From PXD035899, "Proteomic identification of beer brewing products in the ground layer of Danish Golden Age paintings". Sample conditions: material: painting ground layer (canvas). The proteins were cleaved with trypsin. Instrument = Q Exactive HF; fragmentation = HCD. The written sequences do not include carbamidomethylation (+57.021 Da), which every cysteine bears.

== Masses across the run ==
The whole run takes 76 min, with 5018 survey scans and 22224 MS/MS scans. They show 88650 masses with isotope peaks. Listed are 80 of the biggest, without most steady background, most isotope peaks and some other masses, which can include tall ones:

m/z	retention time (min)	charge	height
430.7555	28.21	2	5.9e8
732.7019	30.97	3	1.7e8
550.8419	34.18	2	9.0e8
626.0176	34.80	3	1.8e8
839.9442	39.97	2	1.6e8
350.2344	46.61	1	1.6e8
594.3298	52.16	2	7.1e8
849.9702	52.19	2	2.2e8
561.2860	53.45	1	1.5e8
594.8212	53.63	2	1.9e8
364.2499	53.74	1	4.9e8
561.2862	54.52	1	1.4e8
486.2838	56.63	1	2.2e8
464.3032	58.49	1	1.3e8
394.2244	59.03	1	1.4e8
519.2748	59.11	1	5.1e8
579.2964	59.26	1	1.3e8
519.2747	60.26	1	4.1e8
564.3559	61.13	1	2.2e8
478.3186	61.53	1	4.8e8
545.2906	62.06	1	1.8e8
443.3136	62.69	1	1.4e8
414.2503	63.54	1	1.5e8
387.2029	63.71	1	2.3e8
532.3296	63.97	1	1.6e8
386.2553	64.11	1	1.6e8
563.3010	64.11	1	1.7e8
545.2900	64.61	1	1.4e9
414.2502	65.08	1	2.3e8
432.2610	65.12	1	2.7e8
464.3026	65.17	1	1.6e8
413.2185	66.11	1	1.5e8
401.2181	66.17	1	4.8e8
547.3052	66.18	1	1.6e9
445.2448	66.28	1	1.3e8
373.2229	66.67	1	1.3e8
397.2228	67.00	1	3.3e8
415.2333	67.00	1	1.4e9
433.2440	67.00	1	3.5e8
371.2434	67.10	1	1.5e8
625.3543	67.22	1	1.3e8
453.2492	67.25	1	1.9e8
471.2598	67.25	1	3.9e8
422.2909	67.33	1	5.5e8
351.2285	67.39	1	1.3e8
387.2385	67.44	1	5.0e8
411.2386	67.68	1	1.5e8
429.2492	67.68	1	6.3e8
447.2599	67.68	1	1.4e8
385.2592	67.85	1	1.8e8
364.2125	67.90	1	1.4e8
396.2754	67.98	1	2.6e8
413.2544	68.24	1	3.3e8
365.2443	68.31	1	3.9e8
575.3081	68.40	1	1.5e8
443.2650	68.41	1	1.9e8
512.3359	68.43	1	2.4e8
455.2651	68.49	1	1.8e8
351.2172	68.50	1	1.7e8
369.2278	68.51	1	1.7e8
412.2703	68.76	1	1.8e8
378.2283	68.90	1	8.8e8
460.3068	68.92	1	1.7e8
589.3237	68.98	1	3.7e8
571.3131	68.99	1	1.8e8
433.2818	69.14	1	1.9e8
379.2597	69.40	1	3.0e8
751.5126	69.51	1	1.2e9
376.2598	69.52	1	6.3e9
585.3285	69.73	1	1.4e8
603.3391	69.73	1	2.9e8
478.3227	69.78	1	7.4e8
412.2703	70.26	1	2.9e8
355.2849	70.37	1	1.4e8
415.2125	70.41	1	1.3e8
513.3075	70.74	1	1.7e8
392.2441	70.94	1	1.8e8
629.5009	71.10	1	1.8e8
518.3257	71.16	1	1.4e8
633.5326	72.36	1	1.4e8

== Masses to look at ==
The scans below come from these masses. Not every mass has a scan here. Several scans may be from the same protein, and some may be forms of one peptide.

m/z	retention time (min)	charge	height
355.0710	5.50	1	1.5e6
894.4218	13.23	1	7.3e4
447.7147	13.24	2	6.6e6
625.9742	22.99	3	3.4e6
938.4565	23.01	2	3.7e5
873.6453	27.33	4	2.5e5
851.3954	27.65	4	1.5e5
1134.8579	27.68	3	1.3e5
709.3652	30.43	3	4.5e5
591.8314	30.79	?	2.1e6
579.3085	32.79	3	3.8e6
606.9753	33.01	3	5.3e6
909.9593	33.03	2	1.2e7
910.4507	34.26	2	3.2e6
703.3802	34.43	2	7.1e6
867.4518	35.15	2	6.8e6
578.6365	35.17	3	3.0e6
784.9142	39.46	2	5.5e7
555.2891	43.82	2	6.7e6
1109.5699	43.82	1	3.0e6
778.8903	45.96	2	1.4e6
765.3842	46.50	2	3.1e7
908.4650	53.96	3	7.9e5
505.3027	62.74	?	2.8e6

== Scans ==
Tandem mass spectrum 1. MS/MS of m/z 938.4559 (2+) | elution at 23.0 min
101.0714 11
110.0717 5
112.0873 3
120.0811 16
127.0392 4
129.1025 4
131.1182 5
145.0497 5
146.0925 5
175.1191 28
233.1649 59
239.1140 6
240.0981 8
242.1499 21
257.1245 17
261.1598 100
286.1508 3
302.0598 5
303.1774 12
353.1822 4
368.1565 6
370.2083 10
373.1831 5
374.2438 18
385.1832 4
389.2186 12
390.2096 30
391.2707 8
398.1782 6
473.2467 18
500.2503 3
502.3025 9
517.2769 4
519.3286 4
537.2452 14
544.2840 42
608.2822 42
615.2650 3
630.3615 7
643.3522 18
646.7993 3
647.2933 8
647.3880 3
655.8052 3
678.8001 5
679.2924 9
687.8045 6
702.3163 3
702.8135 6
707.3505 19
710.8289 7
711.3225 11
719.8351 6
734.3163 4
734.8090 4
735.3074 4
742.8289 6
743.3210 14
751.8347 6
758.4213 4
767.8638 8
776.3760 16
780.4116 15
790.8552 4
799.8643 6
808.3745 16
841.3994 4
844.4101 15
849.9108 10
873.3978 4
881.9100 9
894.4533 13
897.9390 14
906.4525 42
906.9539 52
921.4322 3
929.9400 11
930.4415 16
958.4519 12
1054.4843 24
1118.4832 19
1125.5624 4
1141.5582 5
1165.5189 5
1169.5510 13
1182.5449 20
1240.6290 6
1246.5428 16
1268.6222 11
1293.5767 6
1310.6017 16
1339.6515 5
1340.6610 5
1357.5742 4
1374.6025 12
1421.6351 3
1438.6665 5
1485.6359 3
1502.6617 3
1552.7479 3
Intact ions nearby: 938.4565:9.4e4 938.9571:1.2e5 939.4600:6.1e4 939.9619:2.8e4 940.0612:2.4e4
Peak labels:
ion	m/z
b2	261.1598
a2	233.1649
prec-CH4SO²⁺ iso1	906.9539
y5-CH4SO	544.2840
prec-CH4SO²⁺	906.4525
y5	608.2822
y3	390.2096
y1	175.1191
y9-CH4SO	1054.4843
internal-LQ	242.1499
y10-CH4SO	1182.5449
y6	707.3505
y9	1118.4832
y6-CH4SO	643.3522
y4-CH4SO	473.2467
b3	374.2438
internal-QQ	257.1245
y11-CH4SO	1310.6017
y13²⁺	808.3745
immonium F	120.0811
y13-CH4SO²⁺	776.3760
prec-NH3²⁺ iso1	930.4415
y10	1246.5428
y7-CH4SO	780.4116
y7	844.4101
y12-NH3²⁺	743.3210
y4	537.2452
b9	1169.5510
y8-CH4SO	894.4533
y8	958.4519
y2	303.1774
y11	1374.6025
internal-FLQ	389.2186
prec-NH3²⁺	929.9400
immonium Q	101.0714
b10	1268.6222
internal-LQQ	370.2083
y14-CH4SO²⁺	849.9108
y11-NH3²⁺	679.2924
b4	502.3025
y14²⁺	881.9100
b5	630.3615
y13-NH3²⁺	799.8643
a10	1240.6290
y12-H2O²⁺	742.8289
y12-CH4SO²⁺	719.8351
y11²⁺	687.8045
y12²⁺	751.8347
y12-CH4SO	1438.6665
y11-H2O²⁺	678.8001
a9	1141.5582
b11 iso1	1340.6610
b11	1339.6515
y3-NH3	373.1831
immonium H	110.0717
b6	758.4213
y14-NH3²⁺	873.3978
internal-FLQQ	517.2769
y11-NH3	1357.5742
internal-QQQ	385.1832
immonium R-NH3	112.0873
y10-NH3²⁺	615.2650
y2-NH3	286.1508
y12	1502.6617
y11-CH4SO²⁺	655.8052
y12-NH3	1485.6359
Ranked matches:
- IFLQQQCNHVAM[+15.9949]SQR | high

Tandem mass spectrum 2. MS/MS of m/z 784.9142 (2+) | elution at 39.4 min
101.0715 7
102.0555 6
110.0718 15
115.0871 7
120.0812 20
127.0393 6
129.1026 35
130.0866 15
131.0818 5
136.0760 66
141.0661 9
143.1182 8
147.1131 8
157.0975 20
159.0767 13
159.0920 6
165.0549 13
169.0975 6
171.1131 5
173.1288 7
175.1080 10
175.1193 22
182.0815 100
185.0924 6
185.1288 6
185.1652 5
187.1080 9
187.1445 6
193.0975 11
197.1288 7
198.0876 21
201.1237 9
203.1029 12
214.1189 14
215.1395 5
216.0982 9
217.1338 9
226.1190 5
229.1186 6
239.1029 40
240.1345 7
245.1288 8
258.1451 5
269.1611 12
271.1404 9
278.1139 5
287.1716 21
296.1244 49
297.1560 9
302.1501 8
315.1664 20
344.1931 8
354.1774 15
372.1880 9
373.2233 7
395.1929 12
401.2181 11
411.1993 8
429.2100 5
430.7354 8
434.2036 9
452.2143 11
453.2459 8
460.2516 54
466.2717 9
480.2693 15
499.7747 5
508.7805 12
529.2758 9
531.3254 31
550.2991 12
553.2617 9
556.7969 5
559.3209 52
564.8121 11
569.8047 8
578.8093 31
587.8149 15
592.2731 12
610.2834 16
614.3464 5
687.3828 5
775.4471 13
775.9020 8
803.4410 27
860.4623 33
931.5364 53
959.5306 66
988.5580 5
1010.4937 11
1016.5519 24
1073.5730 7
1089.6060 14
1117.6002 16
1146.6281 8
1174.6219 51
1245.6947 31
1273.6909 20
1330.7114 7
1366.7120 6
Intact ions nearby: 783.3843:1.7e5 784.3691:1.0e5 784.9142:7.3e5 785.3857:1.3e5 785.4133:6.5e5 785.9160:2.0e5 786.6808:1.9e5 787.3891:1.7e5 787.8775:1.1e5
Peak labels:
ion	m/z
y1	182.0815
immonium Y	136.0760
b9	959.5306
b4	460.2516
a9	931.5364
b5	559.3209
b12	1174.6219
y3	296.1244
y2	239.1029
internal-GV-CO	129.1026
b8	860.4623
a13	1245.6947
b12-H2O²⁺	578.8093
a5	531.3254
b7	803.4410
b10	1016.5519
internal-GTG-H2O	198.0876
b13	1273.6909
immonium F	120.0812
internal-GVGT	315.1664
internal-GV	157.0975
b11	1117.6002
y7	610.2834
b9²⁺	480.2693
b12²⁺	587.8149
a11	1089.6060
internal-GVG	214.1189
a7	775.4471
internal-GT	159.0767
y4	395.1929
b11-H2O²⁺	550.2991
y7-H2O	592.2731
b2	203.1029
b10²⁺	508.7805
y11	1010.4937
y5	452.2143
internal-VPFG	401.2181
a2	175.1080
internal-GTG	216.0982
internal-GVGG	271.1404
y6	553.2617
internal-GT-H2O	141.0661
internal-PF-CO	217.1338
a12	1146.6281
internal-PFG	302.1501
prec-H2O²⁺	775.9020
b8²⁺	430.7354
internal-PF	245.1288
internal-VP	197.1288
b14	1330.7114
internal-VGT-H2O	240.1345
b2-H2O	185.0924
y14	1366.7120
internal-VGT	258.1451
b10-H2O²⁺	499.7747
internal-GT-CO	131.0818
y3-H2O	278.1139
a10	988.5580
Ranked matches:
- TTTRVPFGVGTGVGGY | high

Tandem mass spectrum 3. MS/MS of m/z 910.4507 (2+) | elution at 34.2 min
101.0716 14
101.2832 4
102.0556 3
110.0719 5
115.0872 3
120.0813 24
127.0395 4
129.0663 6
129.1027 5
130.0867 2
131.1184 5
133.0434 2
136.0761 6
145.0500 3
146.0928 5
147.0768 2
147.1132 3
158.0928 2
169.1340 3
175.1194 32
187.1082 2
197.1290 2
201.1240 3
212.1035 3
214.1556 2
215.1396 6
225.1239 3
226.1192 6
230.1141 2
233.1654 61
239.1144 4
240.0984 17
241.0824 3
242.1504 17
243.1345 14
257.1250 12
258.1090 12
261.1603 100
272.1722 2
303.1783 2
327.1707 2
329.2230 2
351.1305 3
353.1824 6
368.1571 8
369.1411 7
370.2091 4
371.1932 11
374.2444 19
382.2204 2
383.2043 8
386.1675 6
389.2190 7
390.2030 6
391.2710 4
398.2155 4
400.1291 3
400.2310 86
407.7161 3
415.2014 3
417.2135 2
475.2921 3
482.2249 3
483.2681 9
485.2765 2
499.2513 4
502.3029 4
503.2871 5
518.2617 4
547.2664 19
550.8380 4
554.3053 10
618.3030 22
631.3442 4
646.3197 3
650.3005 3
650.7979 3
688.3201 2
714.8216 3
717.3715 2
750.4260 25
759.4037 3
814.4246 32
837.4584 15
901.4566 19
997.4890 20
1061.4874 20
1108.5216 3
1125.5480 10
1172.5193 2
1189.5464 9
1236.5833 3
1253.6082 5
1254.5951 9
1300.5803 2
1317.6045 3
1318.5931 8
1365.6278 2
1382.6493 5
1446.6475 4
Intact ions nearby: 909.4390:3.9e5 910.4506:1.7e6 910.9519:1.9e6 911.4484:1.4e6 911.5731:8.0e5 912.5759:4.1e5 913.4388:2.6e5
Peak labels:
ion	m/z
b2	261.1603
y3	400.2310
a2	233.1654
y7	814.4246
y1	175.1194
y7-CH4SO	750.4260
immonium F	120.0813
y5	618.3030
y9	1061.4874
y9-CH4SO	997.4890
y4	547.2664
b3	374.2444
y8	901.4566
y8-CH4SO	837.4584
internal-LQ[+0.9840]	243.1345
immonium Q	101.0716
internal-Q[+0.9840]Q	258.1090
internal-QQ	257.1250
internal-LQ[+0.9840]Q	371.1932
y5-CH4SO	554.3053
y10-CH4SO	1125.5480
y10	1189.5464
y4-CH4SO	483.2681
y3-NH3	383.2043
internal-LQ[+0.9840]-CO	215.1396
internal-Q[+0.9840]QQ	386.1675
internal-PQ	226.1192
internal-FLQ[+0.9840]	390.2030
y12-CH4SO	1382.6493
b4	503.2871
y11-CH4SO	1253.6082
internal-LQ[+0.9840]QQ	499.2513
internal-FLQ[+0.9840]Q	518.2617
y12	1446.6475
b5	631.3442
y11	1317.6045
y11-NH3²⁺	650.7979
y12-H2O²⁺	714.8216
internal-PV-CO	169.1340
y7²⁺	407.7161
b6	759.4037
y11-H2O²⁺	650.3005
internal-PVAM[+15.9949]	415.2014
a4	475.2921
y2	303.1783
internal-Q[+0.9840]Q-CO	230.1141
b4-H2O	485.2765
internal-PV	197.1290
y3-H2O	382.2204
immonium C(cam)	133.0434
y10-NH3	1172.5193
y1-NH3	158.0928
y6	717.3715
y11-NH3	1300.5803
Ranked matches:
- LFLQ[+0.9840]QQCSPVAM[+15.9949]PQR | low
- LFLQQ[+0.9840]QCSPVAM[+15.9949]PQR | low
The site of the modification is ambiguous.

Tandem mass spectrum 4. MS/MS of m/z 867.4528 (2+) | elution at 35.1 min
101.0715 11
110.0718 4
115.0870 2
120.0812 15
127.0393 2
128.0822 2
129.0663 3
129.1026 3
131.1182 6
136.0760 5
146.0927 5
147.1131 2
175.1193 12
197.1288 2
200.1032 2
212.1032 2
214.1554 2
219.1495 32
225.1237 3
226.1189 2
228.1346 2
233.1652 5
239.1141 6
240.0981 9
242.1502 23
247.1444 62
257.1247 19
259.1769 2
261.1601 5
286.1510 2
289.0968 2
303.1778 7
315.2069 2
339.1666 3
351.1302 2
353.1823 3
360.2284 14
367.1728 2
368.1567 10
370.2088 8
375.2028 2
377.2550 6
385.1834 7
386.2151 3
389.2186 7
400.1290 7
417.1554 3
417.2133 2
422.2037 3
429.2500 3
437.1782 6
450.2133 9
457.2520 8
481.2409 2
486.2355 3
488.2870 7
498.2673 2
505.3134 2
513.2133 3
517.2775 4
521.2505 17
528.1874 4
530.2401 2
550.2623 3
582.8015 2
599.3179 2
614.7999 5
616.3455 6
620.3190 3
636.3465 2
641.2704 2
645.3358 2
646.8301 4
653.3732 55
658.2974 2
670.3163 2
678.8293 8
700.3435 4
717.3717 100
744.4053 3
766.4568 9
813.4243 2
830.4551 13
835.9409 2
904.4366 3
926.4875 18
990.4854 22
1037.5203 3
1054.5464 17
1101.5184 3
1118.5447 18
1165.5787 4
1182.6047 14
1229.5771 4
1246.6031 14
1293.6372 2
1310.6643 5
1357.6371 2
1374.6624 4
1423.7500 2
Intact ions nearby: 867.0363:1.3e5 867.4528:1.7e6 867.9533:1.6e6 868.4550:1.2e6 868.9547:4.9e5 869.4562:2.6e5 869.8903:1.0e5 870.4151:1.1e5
Peak labels:
ion	m/z
y6	717.3717
b2	247.1444
y6-CH4SO	653.3732
a2	219.1495
internal-LQ	242.1502
y8	990.4854
internal-QQ	257.1247
y8-CH4SO	926.4875
y9	1118.5447
y4	521.2505
y9-CH4SO	1054.5464
immonium F	120.0812
b3	360.2284
y10-CH4SO	1182.6047
y10	1246.6031
y7	830.4551
y1	175.1193
immonium Q	101.0715
y3	450.2133
y7-CH4SO	766.4568
internal-LQQ	370.2088
y4-CH4SO	457.2520
y2	303.1778
internal-FLQ	389.2186
b4	488.2870
internal-QQQ	385.1834
b5	616.3455
internal-FL	261.1601
y11-CH4SO	1310.6643
internal-FL-CO	233.1652
y10-NH3	1229.5771
y11	1374.6624
y6-NH3	700.3435
internal-FLQQ	517.2775
y3-CH4SO	386.2151
y5	620.3190
b6	744.4053
internal-QQC	417.1554
y9-NH3	1101.5184
b7	904.4366
internal-LQQQ	498.2673
b5-NH3	599.3179
y11-NH3	1357.6371
y12-CH4SO	1423.7500
internal-QC	289.0968
internal-QQCI	530.2401
internal-PV	197.1288
internal-LQ-CO	214.1554
y2-NH3	286.1510
y7-NH3	813.4243
Ranked matches:
- VFLQQQCIPVAM[+15.9949]QR | high

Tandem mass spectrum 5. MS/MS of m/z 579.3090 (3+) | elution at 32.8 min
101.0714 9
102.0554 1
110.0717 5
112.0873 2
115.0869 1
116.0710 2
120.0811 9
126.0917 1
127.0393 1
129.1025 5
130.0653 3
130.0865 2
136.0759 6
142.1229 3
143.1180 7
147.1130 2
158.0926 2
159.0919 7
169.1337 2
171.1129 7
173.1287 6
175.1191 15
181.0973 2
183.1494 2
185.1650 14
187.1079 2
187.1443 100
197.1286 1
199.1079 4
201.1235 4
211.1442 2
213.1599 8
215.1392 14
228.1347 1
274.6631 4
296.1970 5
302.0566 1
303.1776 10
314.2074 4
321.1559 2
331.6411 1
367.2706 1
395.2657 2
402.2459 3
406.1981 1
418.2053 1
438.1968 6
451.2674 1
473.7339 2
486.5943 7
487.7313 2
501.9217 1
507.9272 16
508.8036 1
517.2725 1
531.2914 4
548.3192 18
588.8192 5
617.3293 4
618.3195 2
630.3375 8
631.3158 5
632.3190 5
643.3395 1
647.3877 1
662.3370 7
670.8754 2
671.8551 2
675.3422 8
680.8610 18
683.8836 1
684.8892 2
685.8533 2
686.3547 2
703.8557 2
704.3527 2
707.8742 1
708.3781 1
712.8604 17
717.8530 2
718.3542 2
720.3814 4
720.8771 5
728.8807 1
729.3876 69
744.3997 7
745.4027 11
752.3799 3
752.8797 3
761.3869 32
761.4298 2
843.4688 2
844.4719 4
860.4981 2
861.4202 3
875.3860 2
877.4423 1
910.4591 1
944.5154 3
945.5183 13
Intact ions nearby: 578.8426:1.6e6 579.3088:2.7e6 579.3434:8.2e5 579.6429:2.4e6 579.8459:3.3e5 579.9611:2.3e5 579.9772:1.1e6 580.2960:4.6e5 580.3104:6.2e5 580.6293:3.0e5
Peak labels:
ion	m/z
a2	187.1443
y12-CH4SO²⁺	729.3876
y12²⁺	761.3869
y4	548.3192
y11-CH4SO²⁺	680.8610
y11²⁺	712.8604
y12³⁺	507.9272
y1	175.1191
b2	215.1392
y10-CH4SO²⁺	630.3375
internal-PT-CO	171.1129
y6-NH3	744.3997
y10²⁺	662.3370
immonium Y	136.0759
y9²⁺	588.8192
internal-PT	199.1079
y4²⁺	274.6631
y4-NH3	531.2914
y12-NH3²⁺	752.8797
y12-H2O²⁺	752.3799
y2-NH3	321.1559
y6	761.4298
y7-NH3	843.4688
y1-NH3	158.0926
y7	860.4981
internal-LP	211.1442
internal-LP-CO	183.1494
y11-NH3²⁺	704.3527
immonium R-NH3	112.0873
internal-PT-H2O	181.0973
y11-H2O²⁺	703.8557
y5	647.3877
y8²⁺	508.8036
y3	451.2674
b2-H2O	197.1286
Ranked matches:
- TLPTM[+15.9949]CRVNVPLYR | high

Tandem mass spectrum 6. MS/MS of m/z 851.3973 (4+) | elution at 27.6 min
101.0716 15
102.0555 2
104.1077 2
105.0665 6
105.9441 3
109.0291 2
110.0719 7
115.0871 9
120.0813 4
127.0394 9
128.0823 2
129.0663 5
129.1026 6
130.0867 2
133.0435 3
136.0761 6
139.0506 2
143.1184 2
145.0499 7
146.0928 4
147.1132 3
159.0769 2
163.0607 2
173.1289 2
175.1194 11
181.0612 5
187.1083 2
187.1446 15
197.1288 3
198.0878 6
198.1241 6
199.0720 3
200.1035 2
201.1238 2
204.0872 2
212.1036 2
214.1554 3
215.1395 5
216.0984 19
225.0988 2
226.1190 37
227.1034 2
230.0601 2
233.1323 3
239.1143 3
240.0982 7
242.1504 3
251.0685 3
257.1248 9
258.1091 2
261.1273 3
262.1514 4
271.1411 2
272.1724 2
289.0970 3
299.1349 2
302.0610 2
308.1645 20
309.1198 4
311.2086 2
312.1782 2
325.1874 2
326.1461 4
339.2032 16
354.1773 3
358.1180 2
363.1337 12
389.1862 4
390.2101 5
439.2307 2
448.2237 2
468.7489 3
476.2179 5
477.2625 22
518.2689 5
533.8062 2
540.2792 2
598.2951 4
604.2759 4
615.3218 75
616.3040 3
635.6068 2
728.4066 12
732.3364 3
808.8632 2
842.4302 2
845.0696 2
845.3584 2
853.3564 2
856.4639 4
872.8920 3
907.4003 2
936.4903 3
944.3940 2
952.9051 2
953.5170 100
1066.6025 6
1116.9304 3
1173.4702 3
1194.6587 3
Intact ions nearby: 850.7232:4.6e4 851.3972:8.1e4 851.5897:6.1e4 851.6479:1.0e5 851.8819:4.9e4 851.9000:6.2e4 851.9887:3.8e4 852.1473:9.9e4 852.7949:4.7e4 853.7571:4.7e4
Peak labels:
ion	m/z
y8	953.5170
y5	615.3218
internal-PQ	226.1190
y8²⁺	477.2625
y5²⁺	308.1645
b2	216.0984
internal-QLP	339.2032
immonium Q	101.0716
b3	363.1337
y6	728.4066
y1	175.1194
internal-QQ	257.1248
immonium H	110.0719
y9	1066.6025
b2-H2O	198.0878
internal-PQ-CO	198.1241
b4	476.2179
y4	518.2689
y3	390.2101
y2	262.1514
y7	856.4639
y5-NH3	598.2951
b5	604.2759
internal-QM[+15.9949]L	389.1862
immonium C(cam)	133.0435
internal-LQ	242.1504
internal-M[+15.9949]L-CO	233.1323
internal-LQ-CO	214.1554
b2-NH3	199.0720
y8-NH3	936.4903
y10	1194.6587
internal-M[+15.9949]L	261.1273
y8-NH3²⁺	468.7489
internal-QC	289.0970
b6	732.3364
internal-PQQ	354.1773
b5-CH4SO	540.2792
y9²⁺	533.8062
b3-CH4SO	299.1349
a4	448.2237
internal-SH	225.0988
Ranked matches:
- SQM[+15.9949]LQQSSSHVM[+15.9949]QQQCCQQLPQIPQQSR | high

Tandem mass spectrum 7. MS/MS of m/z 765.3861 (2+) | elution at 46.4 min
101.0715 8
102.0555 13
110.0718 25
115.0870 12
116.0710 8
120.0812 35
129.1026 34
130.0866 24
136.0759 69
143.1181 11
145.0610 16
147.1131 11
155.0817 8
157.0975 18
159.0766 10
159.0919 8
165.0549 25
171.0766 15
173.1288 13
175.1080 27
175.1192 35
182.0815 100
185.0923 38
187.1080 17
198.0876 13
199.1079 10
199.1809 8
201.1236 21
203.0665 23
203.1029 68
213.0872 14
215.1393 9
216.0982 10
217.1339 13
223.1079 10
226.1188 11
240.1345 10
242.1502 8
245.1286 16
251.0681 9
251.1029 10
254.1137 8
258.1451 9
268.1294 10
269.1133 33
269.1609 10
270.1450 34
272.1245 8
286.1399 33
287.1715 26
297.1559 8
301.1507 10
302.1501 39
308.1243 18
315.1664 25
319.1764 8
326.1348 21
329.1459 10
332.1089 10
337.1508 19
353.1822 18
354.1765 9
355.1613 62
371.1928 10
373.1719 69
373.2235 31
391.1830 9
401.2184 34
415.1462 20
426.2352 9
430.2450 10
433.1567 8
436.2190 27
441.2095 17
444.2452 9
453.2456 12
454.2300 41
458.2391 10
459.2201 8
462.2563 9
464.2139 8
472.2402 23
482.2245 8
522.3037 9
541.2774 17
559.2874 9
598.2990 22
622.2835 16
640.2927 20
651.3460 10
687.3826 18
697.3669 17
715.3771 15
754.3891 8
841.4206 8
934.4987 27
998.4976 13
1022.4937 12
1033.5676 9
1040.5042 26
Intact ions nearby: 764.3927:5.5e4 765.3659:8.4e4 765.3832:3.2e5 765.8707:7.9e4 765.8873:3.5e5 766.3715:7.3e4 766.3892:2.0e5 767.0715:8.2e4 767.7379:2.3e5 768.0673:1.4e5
Peak labels:
ion	m/z
y1	182.0815
immonium Y	136.0759
b4-H2O	373.1719
b2	203.1029
internal-PFG	302.1501
b2-H2O	185.0923
immonium F	120.0812
internal-VPFG	401.2184
b3-H2O	286.1399
y2	269.1133
a2	175.1080
y11	1040.5042
internal-GVGT	315.1664
b5-H2O	472.2402
y3	326.1348
y7	640.2927
y3-H2O	308.1243
y7-H2O	622.2835
internal-GTG-H2O	198.0876
y11-H2O	1022.4937
internal-GVGS	301.1507
internal-VGT-H2O	240.1345
internal-GTG	216.0982
y2-H2O	251.1029
internal-PFGVG	458.2391
internal-PFGVGT	559.2874
b4	391.1830
internal-VGT	258.1451
y5	482.2245
y5-H2O	464.2139
Ranked matches:
- TTTSVPFGVGTGVGSY | high

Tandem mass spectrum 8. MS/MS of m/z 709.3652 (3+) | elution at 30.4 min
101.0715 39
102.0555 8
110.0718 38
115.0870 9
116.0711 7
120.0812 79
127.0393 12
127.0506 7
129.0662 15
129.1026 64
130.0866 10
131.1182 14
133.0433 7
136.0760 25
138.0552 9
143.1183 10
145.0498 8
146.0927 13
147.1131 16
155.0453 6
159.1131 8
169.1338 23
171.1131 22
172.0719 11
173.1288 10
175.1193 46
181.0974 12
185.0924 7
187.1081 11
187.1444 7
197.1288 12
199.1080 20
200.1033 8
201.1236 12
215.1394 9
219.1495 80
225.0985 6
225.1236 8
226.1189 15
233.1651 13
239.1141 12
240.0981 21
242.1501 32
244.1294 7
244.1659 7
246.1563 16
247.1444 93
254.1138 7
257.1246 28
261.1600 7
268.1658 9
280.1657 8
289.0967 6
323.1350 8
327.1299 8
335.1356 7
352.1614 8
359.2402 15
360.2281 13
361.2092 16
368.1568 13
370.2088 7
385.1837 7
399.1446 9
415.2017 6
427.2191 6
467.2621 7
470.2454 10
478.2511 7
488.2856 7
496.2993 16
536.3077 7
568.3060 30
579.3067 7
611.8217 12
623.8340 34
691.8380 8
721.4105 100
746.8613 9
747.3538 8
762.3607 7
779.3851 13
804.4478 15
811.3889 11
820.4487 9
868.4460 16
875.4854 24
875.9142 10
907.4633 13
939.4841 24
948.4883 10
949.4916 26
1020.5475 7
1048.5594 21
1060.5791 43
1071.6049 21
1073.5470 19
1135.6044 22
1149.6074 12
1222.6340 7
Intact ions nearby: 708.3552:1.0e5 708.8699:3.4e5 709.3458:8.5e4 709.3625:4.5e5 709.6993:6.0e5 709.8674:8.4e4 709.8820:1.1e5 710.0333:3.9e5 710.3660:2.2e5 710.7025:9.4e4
Peak labels:
ion	m/z
y6	721.4105
b2	247.1444
a2	219.1495
immonium F	120.0812
y1	175.1193
immonium Q	101.0715
immonium H	110.0718
internal-LQ	242.1501
y10²⁺	568.3060
internal-QQ	257.1246
y8-CH4SO	875.4854
y8	939.4841
internal-PV-CO	169.1338
y10	1135.6044
internal-VA	171.1131
y10-CH4SO	1071.6049
y7	868.4460
y6²⁺	361.2092
y2	246.1563
y4	496.2993
internal-PQ	226.1189
y7-CH4SO	804.4478
y3	359.2402
internal-FL-CO	233.1651
b3	360.2281
y11²⁺	611.8217
internal-PV	197.1288
y14-NH3²⁺	811.3889
b15-NH3²⁺	875.9142
internal-VA-CO	143.1183
y8²⁺	470.2454
internal-PVA	268.1658
y13-H2O²⁺	746.8613
y13-NH3²⁺	747.3538
y12²⁺	691.8380
internal-LQQ	370.2088
internal-QQQ	385.1837
internal-FL	261.1600
internal-SP	185.0924
b4	488.2856
immonium C(cam)	133.0433
y10-CH4SO²⁺	536.3077
y11	1222.6340
internal-PVAM[+15.9949]	415.2017
internal-QC	289.0967
Ranked matches:
- VFLQQQCSPVAM[+15.9949]PQHLAR | high

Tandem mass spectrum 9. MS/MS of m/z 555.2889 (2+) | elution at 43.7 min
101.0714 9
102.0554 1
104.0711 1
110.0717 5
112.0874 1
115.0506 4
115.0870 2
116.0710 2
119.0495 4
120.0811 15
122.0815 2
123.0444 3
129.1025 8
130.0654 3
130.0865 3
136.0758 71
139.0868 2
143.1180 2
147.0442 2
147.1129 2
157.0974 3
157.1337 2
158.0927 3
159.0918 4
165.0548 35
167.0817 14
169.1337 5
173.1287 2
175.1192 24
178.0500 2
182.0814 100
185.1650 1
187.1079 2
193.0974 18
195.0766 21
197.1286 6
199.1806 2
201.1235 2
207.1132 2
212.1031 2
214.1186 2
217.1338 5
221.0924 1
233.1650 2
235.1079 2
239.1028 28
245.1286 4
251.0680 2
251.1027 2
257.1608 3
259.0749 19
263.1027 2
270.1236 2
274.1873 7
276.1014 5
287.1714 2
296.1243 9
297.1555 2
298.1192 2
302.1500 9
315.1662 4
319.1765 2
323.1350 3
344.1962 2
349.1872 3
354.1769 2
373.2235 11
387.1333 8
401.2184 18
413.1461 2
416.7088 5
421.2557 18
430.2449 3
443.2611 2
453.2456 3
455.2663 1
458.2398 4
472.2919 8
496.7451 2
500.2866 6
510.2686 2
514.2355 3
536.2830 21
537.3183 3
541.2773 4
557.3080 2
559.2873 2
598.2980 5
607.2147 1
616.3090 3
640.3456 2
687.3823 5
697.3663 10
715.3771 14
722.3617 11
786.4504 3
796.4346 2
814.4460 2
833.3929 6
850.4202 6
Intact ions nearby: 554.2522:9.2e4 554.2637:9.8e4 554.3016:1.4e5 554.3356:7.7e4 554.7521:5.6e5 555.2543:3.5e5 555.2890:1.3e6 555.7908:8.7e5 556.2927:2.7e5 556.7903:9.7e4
Compared with scan 2, this peptide measures about 459.25 Da lighter. Shared peaks include scan 2's y1, y2 and y3. Moved by the same mass: scan 2's b7 to 344.1962 (b3 here), b8 to 401.2184 (b4 here), b9 to 500.2866 (b5 here), b10 to 557.3080 (b6 here), b12 to 715.3771 (b8 here).
Peak labels:
ion	m/z
y1	182.0814
immonium Y	136.0758
y2	239.1028
b4	401.2184
immonium F	120.0811
b8	715.3771
a4	373.2235
b8-H2O	697.3663
y3	296.1243
internal-PFG	302.1500
internal-GV-CO	129.1025
a5	472.2919
b5	500.2866
b2	197.1286
internal-PF-CO	217.1338
a8	687.3823
a2	169.1337
internal-PF	245.1286
internal-GG	115.0506
internal-PFGVG	458.2398
internal-GVGT	315.1662
a9	786.4504
internal-GV	157.0974
b7-H2O	640.3456
internal-GVG	214.1186
b6	557.3080
b3	344.1962
b9	814.4460
internal-PFGVGT	559.2873
b9-H2O	796.4346
y2-H2O	221.0924
Ranked matches:
- VPFGVGTGVGGY | high

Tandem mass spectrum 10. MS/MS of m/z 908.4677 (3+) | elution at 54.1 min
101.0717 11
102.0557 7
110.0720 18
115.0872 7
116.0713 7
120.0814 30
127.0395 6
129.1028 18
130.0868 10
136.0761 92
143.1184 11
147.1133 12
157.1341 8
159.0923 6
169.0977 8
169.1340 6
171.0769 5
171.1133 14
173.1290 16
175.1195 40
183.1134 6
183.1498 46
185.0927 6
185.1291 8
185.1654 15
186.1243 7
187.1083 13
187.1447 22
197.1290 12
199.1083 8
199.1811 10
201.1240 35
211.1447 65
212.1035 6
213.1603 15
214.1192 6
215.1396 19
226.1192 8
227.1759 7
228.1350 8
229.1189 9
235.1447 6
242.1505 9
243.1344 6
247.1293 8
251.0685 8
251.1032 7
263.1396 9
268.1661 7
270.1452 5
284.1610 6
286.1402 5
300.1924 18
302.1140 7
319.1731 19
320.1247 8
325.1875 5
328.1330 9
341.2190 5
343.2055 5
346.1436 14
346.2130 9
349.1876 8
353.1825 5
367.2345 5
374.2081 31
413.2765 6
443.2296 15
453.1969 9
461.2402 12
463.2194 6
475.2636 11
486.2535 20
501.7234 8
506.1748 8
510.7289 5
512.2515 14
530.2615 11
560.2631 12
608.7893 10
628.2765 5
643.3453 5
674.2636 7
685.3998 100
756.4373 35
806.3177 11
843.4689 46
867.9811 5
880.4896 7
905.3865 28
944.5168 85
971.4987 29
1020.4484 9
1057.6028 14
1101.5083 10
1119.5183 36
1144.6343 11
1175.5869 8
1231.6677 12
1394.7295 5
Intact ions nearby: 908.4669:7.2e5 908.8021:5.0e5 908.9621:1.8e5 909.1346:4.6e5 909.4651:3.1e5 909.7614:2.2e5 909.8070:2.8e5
Peak labels:
ion	m/z
y7	685.3998
immonium Y	136.0761
y10	944.5168
y9	843.4689
y1	175.1195
b10	1119.5183
y8	756.4373
internal-PLY	374.2081
a2	187.1447
b2	215.1396
y3	319.1731
y11	1057.6028
internal-PTM[+15.9949]	346.1436
y13	1231.6677
internal-PLYS	461.2402
b2-H2O	197.1290
y5	475.2636
y12	1144.6343
b10-H2O	1101.5083
internal-PTM[+15.9949]-H2O	328.1330
b9	1020.4484
internal-PTM[+15.9949]C	506.1748
internal-PLG	268.1661
internal-GVG	214.1192
y14	1394.7295
internal-PLGV	367.2345
y7²⁺	343.2055
Ranked matches:
- TLPTM[+15.9949]CSVNVPLYSSITSAPLGVGSR | high

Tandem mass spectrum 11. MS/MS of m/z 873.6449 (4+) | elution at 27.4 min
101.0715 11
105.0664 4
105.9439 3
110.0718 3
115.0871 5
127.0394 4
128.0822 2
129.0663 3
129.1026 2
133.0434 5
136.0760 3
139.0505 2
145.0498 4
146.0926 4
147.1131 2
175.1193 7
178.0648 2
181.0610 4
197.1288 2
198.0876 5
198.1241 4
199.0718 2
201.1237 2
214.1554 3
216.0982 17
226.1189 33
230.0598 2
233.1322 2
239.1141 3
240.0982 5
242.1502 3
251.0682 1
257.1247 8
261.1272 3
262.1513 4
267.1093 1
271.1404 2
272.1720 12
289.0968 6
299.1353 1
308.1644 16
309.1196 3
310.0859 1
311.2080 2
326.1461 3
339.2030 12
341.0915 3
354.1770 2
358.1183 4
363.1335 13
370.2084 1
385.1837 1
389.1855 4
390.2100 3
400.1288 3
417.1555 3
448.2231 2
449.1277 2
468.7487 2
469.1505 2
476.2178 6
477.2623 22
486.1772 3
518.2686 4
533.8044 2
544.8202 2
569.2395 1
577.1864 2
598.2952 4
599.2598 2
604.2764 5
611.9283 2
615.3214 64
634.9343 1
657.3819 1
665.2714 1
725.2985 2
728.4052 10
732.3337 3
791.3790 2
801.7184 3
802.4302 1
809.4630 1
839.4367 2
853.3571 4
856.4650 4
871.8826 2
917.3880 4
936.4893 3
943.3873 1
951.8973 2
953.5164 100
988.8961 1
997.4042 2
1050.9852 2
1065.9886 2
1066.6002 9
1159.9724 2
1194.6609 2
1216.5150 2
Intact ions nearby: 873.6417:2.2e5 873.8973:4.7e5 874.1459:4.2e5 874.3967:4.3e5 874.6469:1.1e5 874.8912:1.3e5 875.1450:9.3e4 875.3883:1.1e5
Peak labels:
ion	m/z
y8	953.5164
y5	615.3214
internal-PQ	226.1189
y8²⁺	477.2623
b2	216.0982
y5²⁺	308.1644
b3	363.1335
internal-QLP	339.2030
immonium Q	101.0715
y6	728.4052
y9	1066.6002
internal-QQ	257.1247
y1	175.1193
b4	476.2178
internal-QC	289.0968
immonium C(cam)	133.0434
b5	604.2764
b2-H2O	198.0876
y7	856.4650
y2	262.1513
y5-NH3	598.2952
internal-QM[+15.9949]L	389.1855
internal-PQ-CO	198.1241
y4	518.2686
internal-QQC	417.1555
y3	390.2100
y8-NH3	936.4893
b6	732.3337
immonium H	110.0718
internal-LQ	242.1502
internal-LQ-CO	214.1554
internal-M[+15.9949]L	261.1272
y8-NH3²⁺	468.7487
internal-M[+15.9949]L-CO	233.1322
internal-PQQ	354.1770
y10	1194.6609
internal-QQCC	577.1864
b2-NH3	199.0718
internal-QCC	449.1277
y9²⁺	533.8044
y7-NH3	839.4367
a4	448.2231
b3-CH4SO	299.1353
internal-QQQ	385.1837
internal-LQQ	370.2084
Ranked matches:
- SQM[+15.9949]LQQSSCHMMQQQCCQQLPQIPQQSR | high

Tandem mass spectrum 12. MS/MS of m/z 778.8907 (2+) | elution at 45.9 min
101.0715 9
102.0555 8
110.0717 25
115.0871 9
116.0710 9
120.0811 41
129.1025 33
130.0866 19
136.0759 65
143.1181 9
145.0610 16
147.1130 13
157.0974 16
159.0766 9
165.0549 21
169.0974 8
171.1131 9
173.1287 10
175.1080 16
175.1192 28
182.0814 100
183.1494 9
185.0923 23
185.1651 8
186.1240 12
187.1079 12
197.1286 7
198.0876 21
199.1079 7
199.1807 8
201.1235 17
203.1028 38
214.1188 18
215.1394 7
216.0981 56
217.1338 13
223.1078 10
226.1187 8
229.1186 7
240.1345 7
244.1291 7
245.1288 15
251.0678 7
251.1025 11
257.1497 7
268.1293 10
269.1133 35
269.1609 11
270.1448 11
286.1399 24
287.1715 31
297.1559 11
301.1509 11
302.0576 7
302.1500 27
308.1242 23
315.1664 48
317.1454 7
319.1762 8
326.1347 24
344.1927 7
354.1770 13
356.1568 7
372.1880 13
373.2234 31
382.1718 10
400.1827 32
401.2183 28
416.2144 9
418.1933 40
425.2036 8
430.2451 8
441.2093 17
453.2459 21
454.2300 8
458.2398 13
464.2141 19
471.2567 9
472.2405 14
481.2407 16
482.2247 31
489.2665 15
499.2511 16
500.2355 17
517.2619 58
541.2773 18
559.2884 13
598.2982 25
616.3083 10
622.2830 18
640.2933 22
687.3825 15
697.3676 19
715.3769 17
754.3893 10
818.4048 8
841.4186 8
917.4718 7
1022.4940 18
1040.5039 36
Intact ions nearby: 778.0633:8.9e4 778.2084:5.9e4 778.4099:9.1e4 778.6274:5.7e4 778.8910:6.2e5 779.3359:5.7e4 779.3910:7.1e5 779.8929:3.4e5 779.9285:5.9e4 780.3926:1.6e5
Peak labels:
ion	m/z
y1	182.0814
immonium Y	136.0759
b5	517.2619
internal-TN	216.0981
internal-TNV	315.1664
immonium F	120.0811
b4	418.1933
b2	203.1028
y11	1040.5039
y2	269.1133
internal-GV-CO	129.1025
b4-H2O	400.1827
y5	482.2247
internal-VPFG	401.2183
internal-PFG	302.1500
y3	326.1347
b3-H2O	286.1399
b2-H2O	185.0923
y3-H2O	308.1242
y7	640.2933
internal-TN-H2O	198.0876
y5-H2O	464.2141
y11-H2O	1022.4940
y7-H2O	622.2830
internal-NV	214.1188
b5-NH3	500.2355
internal-GV	157.0974
a2	175.1080
b5-H2O	499.2511
internal-GS	145.0610
a5	489.2665
internal-PF	245.1288
internal-PFGVGT	559.2884
internal-NVPF	458.2398
internal-PF-CO	217.1338
internal-NV-CO	186.1240
internal-GVGS	301.1509
internal-TNV-H2O	297.1559
y2-H2O	251.1025
internal-GT	159.0766
internal-TTNV	416.2144
y4	425.2036
internal-VGS-H2O	226.1187
b8	818.4048
internal-TTN	317.1454
b9	917.4718
internal-VP	197.1286
internal-VGS	244.1291
Ranked matches:
- TTTNVPFGVGTGVGSY | high

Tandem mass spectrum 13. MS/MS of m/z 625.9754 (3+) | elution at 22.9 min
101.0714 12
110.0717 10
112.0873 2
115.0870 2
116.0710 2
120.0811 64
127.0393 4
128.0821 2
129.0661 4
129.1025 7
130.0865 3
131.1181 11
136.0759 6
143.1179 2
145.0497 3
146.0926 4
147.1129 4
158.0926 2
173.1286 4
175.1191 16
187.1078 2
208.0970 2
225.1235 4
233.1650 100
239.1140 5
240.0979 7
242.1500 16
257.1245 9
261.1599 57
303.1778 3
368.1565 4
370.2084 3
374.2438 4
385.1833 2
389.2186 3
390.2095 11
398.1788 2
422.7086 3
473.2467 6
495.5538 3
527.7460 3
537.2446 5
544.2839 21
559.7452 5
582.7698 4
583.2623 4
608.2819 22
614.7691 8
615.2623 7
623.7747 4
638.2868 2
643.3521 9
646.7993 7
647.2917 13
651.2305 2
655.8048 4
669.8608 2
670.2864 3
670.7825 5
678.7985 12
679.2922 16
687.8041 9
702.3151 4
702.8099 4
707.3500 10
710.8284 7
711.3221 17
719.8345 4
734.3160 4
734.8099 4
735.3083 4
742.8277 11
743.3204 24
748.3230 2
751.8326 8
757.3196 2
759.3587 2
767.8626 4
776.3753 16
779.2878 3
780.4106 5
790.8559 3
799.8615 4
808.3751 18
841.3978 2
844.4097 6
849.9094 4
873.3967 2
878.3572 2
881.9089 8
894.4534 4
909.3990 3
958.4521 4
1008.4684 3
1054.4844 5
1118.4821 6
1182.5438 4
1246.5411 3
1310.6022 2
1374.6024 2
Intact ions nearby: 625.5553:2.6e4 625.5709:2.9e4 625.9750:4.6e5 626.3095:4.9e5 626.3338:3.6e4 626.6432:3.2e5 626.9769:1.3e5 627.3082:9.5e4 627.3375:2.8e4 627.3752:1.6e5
Same neutral mass as scan 1, in a different charge state and at about the same time. Shared peaks include scan 1's y8, y9, y10, y11, y11²⁺, y12²⁺, y13²⁺ and y14²⁺.
Peak labels:
ion	m/z
a2	233.1650
immonium F	120.0811
b2	261.1599
y12-NH3²⁺	743.3204
y5	608.2819
y5-CH4SO	544.2839
y13²⁺	808.3751
internal-LQ	242.1500
y11-NH3²⁺	679.2922
y1	175.1191
y13-CH4SO²⁺	776.3753
immonium Q	101.0714
y11-H2O²⁺	678.7985
y12-H2O²⁺	742.8277
y3	390.2095
y6	707.3500
immonium H	110.0717
y11²⁺	687.8041
internal-QQ	257.1245
y6-CH4SO	643.3521
y12²⁺	751.8326
y10-H2O²⁺	614.7691
y14²⁺	881.9089
y10-NH3²⁺	615.2623
y4-CH4SO	473.2467
y7	844.4097
y9	1118.4821
y9²⁺	559.7452
y9-CH4SO	1054.4844
y4	537.2446
y7-CH4SO	780.4106
y8	958.4521
y8-CH4SO	894.4534
y12-CH4SO²⁺	719.8345
y11-CH4SO²⁺	655.8048
y13-NH3²⁺	799.8615
y14-CH4SO²⁺	849.9094
y10²⁺	623.7747
b3	374.2438
y10-CH4SO	1182.5438
internal-LQQ	370.2084
internal-FLQ	389.2186
y2	303.1778
y7²⁺	422.7086
y10	1246.5411
y9-CH4SO²⁺	527.7460
y1-NH3	158.0926
y11	1374.6024
immonium R-NH3	112.0873
internal-QQQ	385.1833
y11-CH4SO	1310.6022
y14-NH3²⁺	873.3967
Ranked matches:
- IFLQQQCNHVAM[+15.9949]SQR | high

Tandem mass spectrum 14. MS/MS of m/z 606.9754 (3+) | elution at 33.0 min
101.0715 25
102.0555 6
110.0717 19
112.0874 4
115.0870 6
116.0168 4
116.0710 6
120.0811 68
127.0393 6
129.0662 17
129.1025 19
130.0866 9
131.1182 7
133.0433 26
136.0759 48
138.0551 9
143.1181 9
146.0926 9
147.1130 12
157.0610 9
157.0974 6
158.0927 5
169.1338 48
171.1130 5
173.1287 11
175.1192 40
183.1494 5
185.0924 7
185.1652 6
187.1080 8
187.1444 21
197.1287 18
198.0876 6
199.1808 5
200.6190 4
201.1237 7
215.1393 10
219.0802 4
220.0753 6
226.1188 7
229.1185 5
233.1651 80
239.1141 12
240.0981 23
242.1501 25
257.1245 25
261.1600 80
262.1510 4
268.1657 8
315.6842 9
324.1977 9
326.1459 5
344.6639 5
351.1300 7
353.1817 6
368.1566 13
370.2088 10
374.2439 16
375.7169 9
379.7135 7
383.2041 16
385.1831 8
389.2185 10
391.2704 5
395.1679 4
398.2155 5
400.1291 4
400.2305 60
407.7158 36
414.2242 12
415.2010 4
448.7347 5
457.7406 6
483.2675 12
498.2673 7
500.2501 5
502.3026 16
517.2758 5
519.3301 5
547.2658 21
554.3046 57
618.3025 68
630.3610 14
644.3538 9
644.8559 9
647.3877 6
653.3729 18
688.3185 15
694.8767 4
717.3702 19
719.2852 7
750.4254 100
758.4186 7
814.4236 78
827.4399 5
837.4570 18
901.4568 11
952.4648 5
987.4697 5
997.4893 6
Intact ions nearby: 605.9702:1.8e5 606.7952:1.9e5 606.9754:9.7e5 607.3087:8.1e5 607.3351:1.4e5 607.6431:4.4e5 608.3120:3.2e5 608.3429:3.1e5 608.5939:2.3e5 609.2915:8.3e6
Peak labels:
ion	m/z
y7-CH4SO	750.4254
b2	261.1600
a2	233.1651
y7	814.4236
y5	618.3025
immonium F	120.0811
y3	400.2305
y5-CH4SO	554.3046
y1	175.1192
y7²⁺	407.7158
immonium C(cam)	133.0433
immonium Q	101.0715
y4	547.2658
y6	717.3702
y8-CH4SO	837.4570
y6-CH4SO	653.3729
b3	374.2439
y3-NH3	383.2041
b4	502.3026
b5	630.3610
y4-CH4SO	483.2675
y8	901.4568
internal-FLQ	389.2185
internal-LQQ	370.2088
y7-CH4SO²⁺	375.7169
internal-PVA	268.1657
internal-QQQ	385.1831
internal-LQQQ	498.2673
b6	758.4186
y9-CH4SO	997.4893
internal-FLQQ	517.2758
b8-H2O	987.4697
y1-NH3	158.0927
internal-PVAM[+15.9949]	415.2010
immonium R-NH3	112.0874
y3²⁺	200.6190
Ranked matches:
- LFLQQQCSPVAM[+15.9949]PQR | high

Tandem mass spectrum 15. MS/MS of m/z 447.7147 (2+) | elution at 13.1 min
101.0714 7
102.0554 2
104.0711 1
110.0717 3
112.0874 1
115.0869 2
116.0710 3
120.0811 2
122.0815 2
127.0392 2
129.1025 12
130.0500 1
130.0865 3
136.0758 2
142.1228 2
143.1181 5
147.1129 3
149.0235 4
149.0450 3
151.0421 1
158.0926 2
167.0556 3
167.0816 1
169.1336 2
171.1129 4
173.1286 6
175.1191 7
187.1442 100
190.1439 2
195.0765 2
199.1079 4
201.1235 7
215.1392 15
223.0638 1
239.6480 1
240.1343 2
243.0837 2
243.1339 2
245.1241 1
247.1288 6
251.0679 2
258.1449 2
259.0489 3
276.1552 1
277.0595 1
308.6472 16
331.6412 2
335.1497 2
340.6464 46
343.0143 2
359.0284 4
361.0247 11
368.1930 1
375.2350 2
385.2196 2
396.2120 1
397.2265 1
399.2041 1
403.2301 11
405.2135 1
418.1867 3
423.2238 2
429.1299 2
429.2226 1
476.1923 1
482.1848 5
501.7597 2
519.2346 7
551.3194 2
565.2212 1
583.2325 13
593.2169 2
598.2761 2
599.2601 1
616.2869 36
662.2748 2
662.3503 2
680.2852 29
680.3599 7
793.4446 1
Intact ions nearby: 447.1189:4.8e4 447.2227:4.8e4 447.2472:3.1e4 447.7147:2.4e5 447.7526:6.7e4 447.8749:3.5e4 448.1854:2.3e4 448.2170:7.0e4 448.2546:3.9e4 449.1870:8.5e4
Compared with scan 5, this peptide measures about 841.49 Da lighter. Shared peaks include scan 5's b2 and y1. Moved by the same mass, divided by the ion's charge: scan 5's y12²⁺ to 340.6464 (y5²⁺ here).
Peak labels:
ion	m/z
a2	187.1442
y5²⁺	340.6464
y5-CH4SO	616.2869
y5	680.2852
y5-CH4SO²⁺	308.6472
b2	215.1392
y4	583.2325
y1	175.1191
y4-CH4SO	519.2346
y3	482.1848
internal-PT	199.1079
internal-PT-CO	171.1129
y3-CH4SO	418.1867
y1-NH3	158.0926
y5-H2O²⁺	331.6412
y2	335.1497
y5-H2O	662.2748
y4-H2O	565.2212
immonium R-NH3	112.0874
Ranked matches:
- TLPTM[+15.9949]CR | fairly high

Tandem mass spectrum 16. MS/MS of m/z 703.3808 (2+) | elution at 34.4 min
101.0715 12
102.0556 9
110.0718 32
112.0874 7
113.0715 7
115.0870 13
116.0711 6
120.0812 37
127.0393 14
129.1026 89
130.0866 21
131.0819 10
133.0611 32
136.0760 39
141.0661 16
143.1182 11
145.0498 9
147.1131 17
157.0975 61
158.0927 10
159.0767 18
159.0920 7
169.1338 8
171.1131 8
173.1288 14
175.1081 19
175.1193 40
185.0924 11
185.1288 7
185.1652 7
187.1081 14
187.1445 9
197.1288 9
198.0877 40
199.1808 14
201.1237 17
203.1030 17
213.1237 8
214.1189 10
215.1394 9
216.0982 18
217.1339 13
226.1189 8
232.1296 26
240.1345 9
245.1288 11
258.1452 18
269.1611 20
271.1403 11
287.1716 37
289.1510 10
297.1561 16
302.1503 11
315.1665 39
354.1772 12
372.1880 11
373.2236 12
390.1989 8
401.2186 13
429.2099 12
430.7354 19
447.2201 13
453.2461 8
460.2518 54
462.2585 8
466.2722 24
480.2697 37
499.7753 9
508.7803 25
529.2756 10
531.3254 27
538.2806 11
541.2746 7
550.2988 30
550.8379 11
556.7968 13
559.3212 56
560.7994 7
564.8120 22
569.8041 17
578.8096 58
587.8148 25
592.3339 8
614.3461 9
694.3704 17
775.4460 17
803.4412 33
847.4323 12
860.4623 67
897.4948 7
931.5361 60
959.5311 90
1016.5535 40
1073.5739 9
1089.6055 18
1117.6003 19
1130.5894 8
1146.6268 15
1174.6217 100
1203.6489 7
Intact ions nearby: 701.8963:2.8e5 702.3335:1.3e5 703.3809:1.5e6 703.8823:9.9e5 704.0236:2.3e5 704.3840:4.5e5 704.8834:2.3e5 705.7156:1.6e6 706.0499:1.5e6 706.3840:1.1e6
Compared with scan 2, the neutral mass is about 163.07 Da lighter. The peaks in common include that scan's b8²⁺, b9, b9²⁺, b10, b10²⁺, b11, b12 and b12²⁺. Shifted by that mass: that scan's y3 to 133.0611 (y2 here), y4 to 232.1296 (y3 here), y5 to 289.1510 (y4 here), y6 to 390.1989 (y5 here), y7 to 447.2201 (y6 here).
Peak labels:
ion	m/z
b12	1174.6217
b9	959.5311
internal-GV-CO	129.1026
b8	860.4623
internal-GV	157.0975
a9	931.5361
b12-H2O²⁺	578.8096
b5	559.3212
b4	460.2518
internal-GTG-H2O	198.0877
b10	1016.5535
internal-GVGT	315.1665
b9²⁺	480.2697
immonium F	120.0812
b7	803.4412
y2	133.0611
b11-H2O²⁺	550.2988
a5	531.3254
y3	232.1296
b10²⁺	508.7803
b12²⁺	587.8148
b11	1117.6003
b8²⁺	430.7354
a2	175.1081
internal-GT	159.0767
internal-VGT	258.1452
internal-GTG	216.0982
a11	1089.6055
prec-H2O²⁺	694.3704
b2	203.1030
a7	775.4460
internal-GT-H2O	141.0661
a12	1146.6268
y6	447.2201
internal-PF-CO	217.1339
internal-VPFG	401.2186
y6-H2O	429.2099
y10	847.4323
internal-PF	245.1288
internal-PFG	302.1503
b2-H2O	185.0924
y4-H2O	271.1403
y5-H2O	372.1880
y4	289.1510
y3-H2O	214.1189
internal-GT-CO	131.0819
b10-H2O²⁺	499.7753
internal-VP	197.1288
internal-VGT-H2O	240.1345
y5	390.1989
internal-VP-CO	169.1338
y13	1203.6489
immonium R-NH3	112.0874
Ranked matches:
- TTTRVPFGVGTGVGG | high

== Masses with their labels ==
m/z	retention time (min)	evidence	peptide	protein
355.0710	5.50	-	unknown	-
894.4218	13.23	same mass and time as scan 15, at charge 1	TLPTM[+15.9949]CR	a variant or close relative of GluB3-1
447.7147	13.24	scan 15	TLPTM[+15.9949]CR	a variant or close relative of GluB3-1
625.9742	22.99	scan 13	IFLQQQCNHVAM[+15.9949]SQR	a variant or close relative of GluB3-1
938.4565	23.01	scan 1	IFLQQQCNHVAM[+15.9949]SQR	a variant or close relative of GluB3-1
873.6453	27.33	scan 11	SQM[+15.9949]LQQSSCHMMQQQCCQQLPQIPQQSR	a variant or close relative of GluB3-1
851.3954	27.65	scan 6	SQM[+15.9949]LQQSSSHVM[+15.9949]QQQCCQQLPQIPQQSR	a variant or close relative of GluB3-1
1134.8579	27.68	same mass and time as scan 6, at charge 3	SQM[+15.9949]LQQSSSHVM[+15.9949]QQQCCQQLPQIPQQSR	a variant or close relative of GluB3-1
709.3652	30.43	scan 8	VFLQQQCSPVAM[+15.9949]PQHLAR	a variant or close relative of GluB3-1
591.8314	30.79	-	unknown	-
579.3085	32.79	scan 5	TLPTM[+15.9949]CRVNVPLYR	a variant or close relative of GluB3-1
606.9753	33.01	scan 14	LFLQQQCSPVAM[+15.9949]PQR	a variant or close relative of GluB3-1
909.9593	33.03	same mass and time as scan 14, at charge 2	LFLQQQCSPVAM[+15.9949]PQR	a variant or close relative of GluB3-1
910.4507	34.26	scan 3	LFLQ[+0.9840]QQCSPVAM[+15.9949]PQR (site uncertain)	a variant or close relative of GluB3-1
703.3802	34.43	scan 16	TTTRVPFGVGTGVGG	a variant or close relative of GluB3-1
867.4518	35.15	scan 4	VFLQQQCIPVAM[+15.9949]QR	a variant or close relative of GluB3-1
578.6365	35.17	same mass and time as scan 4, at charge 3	VFLQQQCIPVAM[+15.9949]QR	a variant or close relative of GluB3-1
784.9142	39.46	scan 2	TTTRVPFGVGTGVGGY	a variant or close relative of GluB3-1
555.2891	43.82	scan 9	VPFGVGTGVGGY	a variant or close relative of GluB3-1
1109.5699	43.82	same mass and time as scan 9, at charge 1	VPFGVGTGVGGY	a variant or close relative of GluB3-1
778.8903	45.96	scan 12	TTTNVPFGVGTGVGSY	a variant or close relative of GluB3-1
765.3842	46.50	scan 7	TTTSVPFGVGTGVGSY	a variant or close relative of GluB3-1
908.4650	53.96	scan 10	TLPTM[+15.9949]CSVNVPLYSSITSAPLGVGSR	a variant or close relative of GluB3-1
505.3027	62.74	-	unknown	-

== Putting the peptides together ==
- Scans 1, 2, 3, 4, 5, 6, 7, 8, 9, 10, 11, 12, 13, 14, 15 and 16: 14 peptides of Low molecular weight glutenin subunit (GluB3-1, B2Y2Q2, Triticum aestivum) or of its close relatives.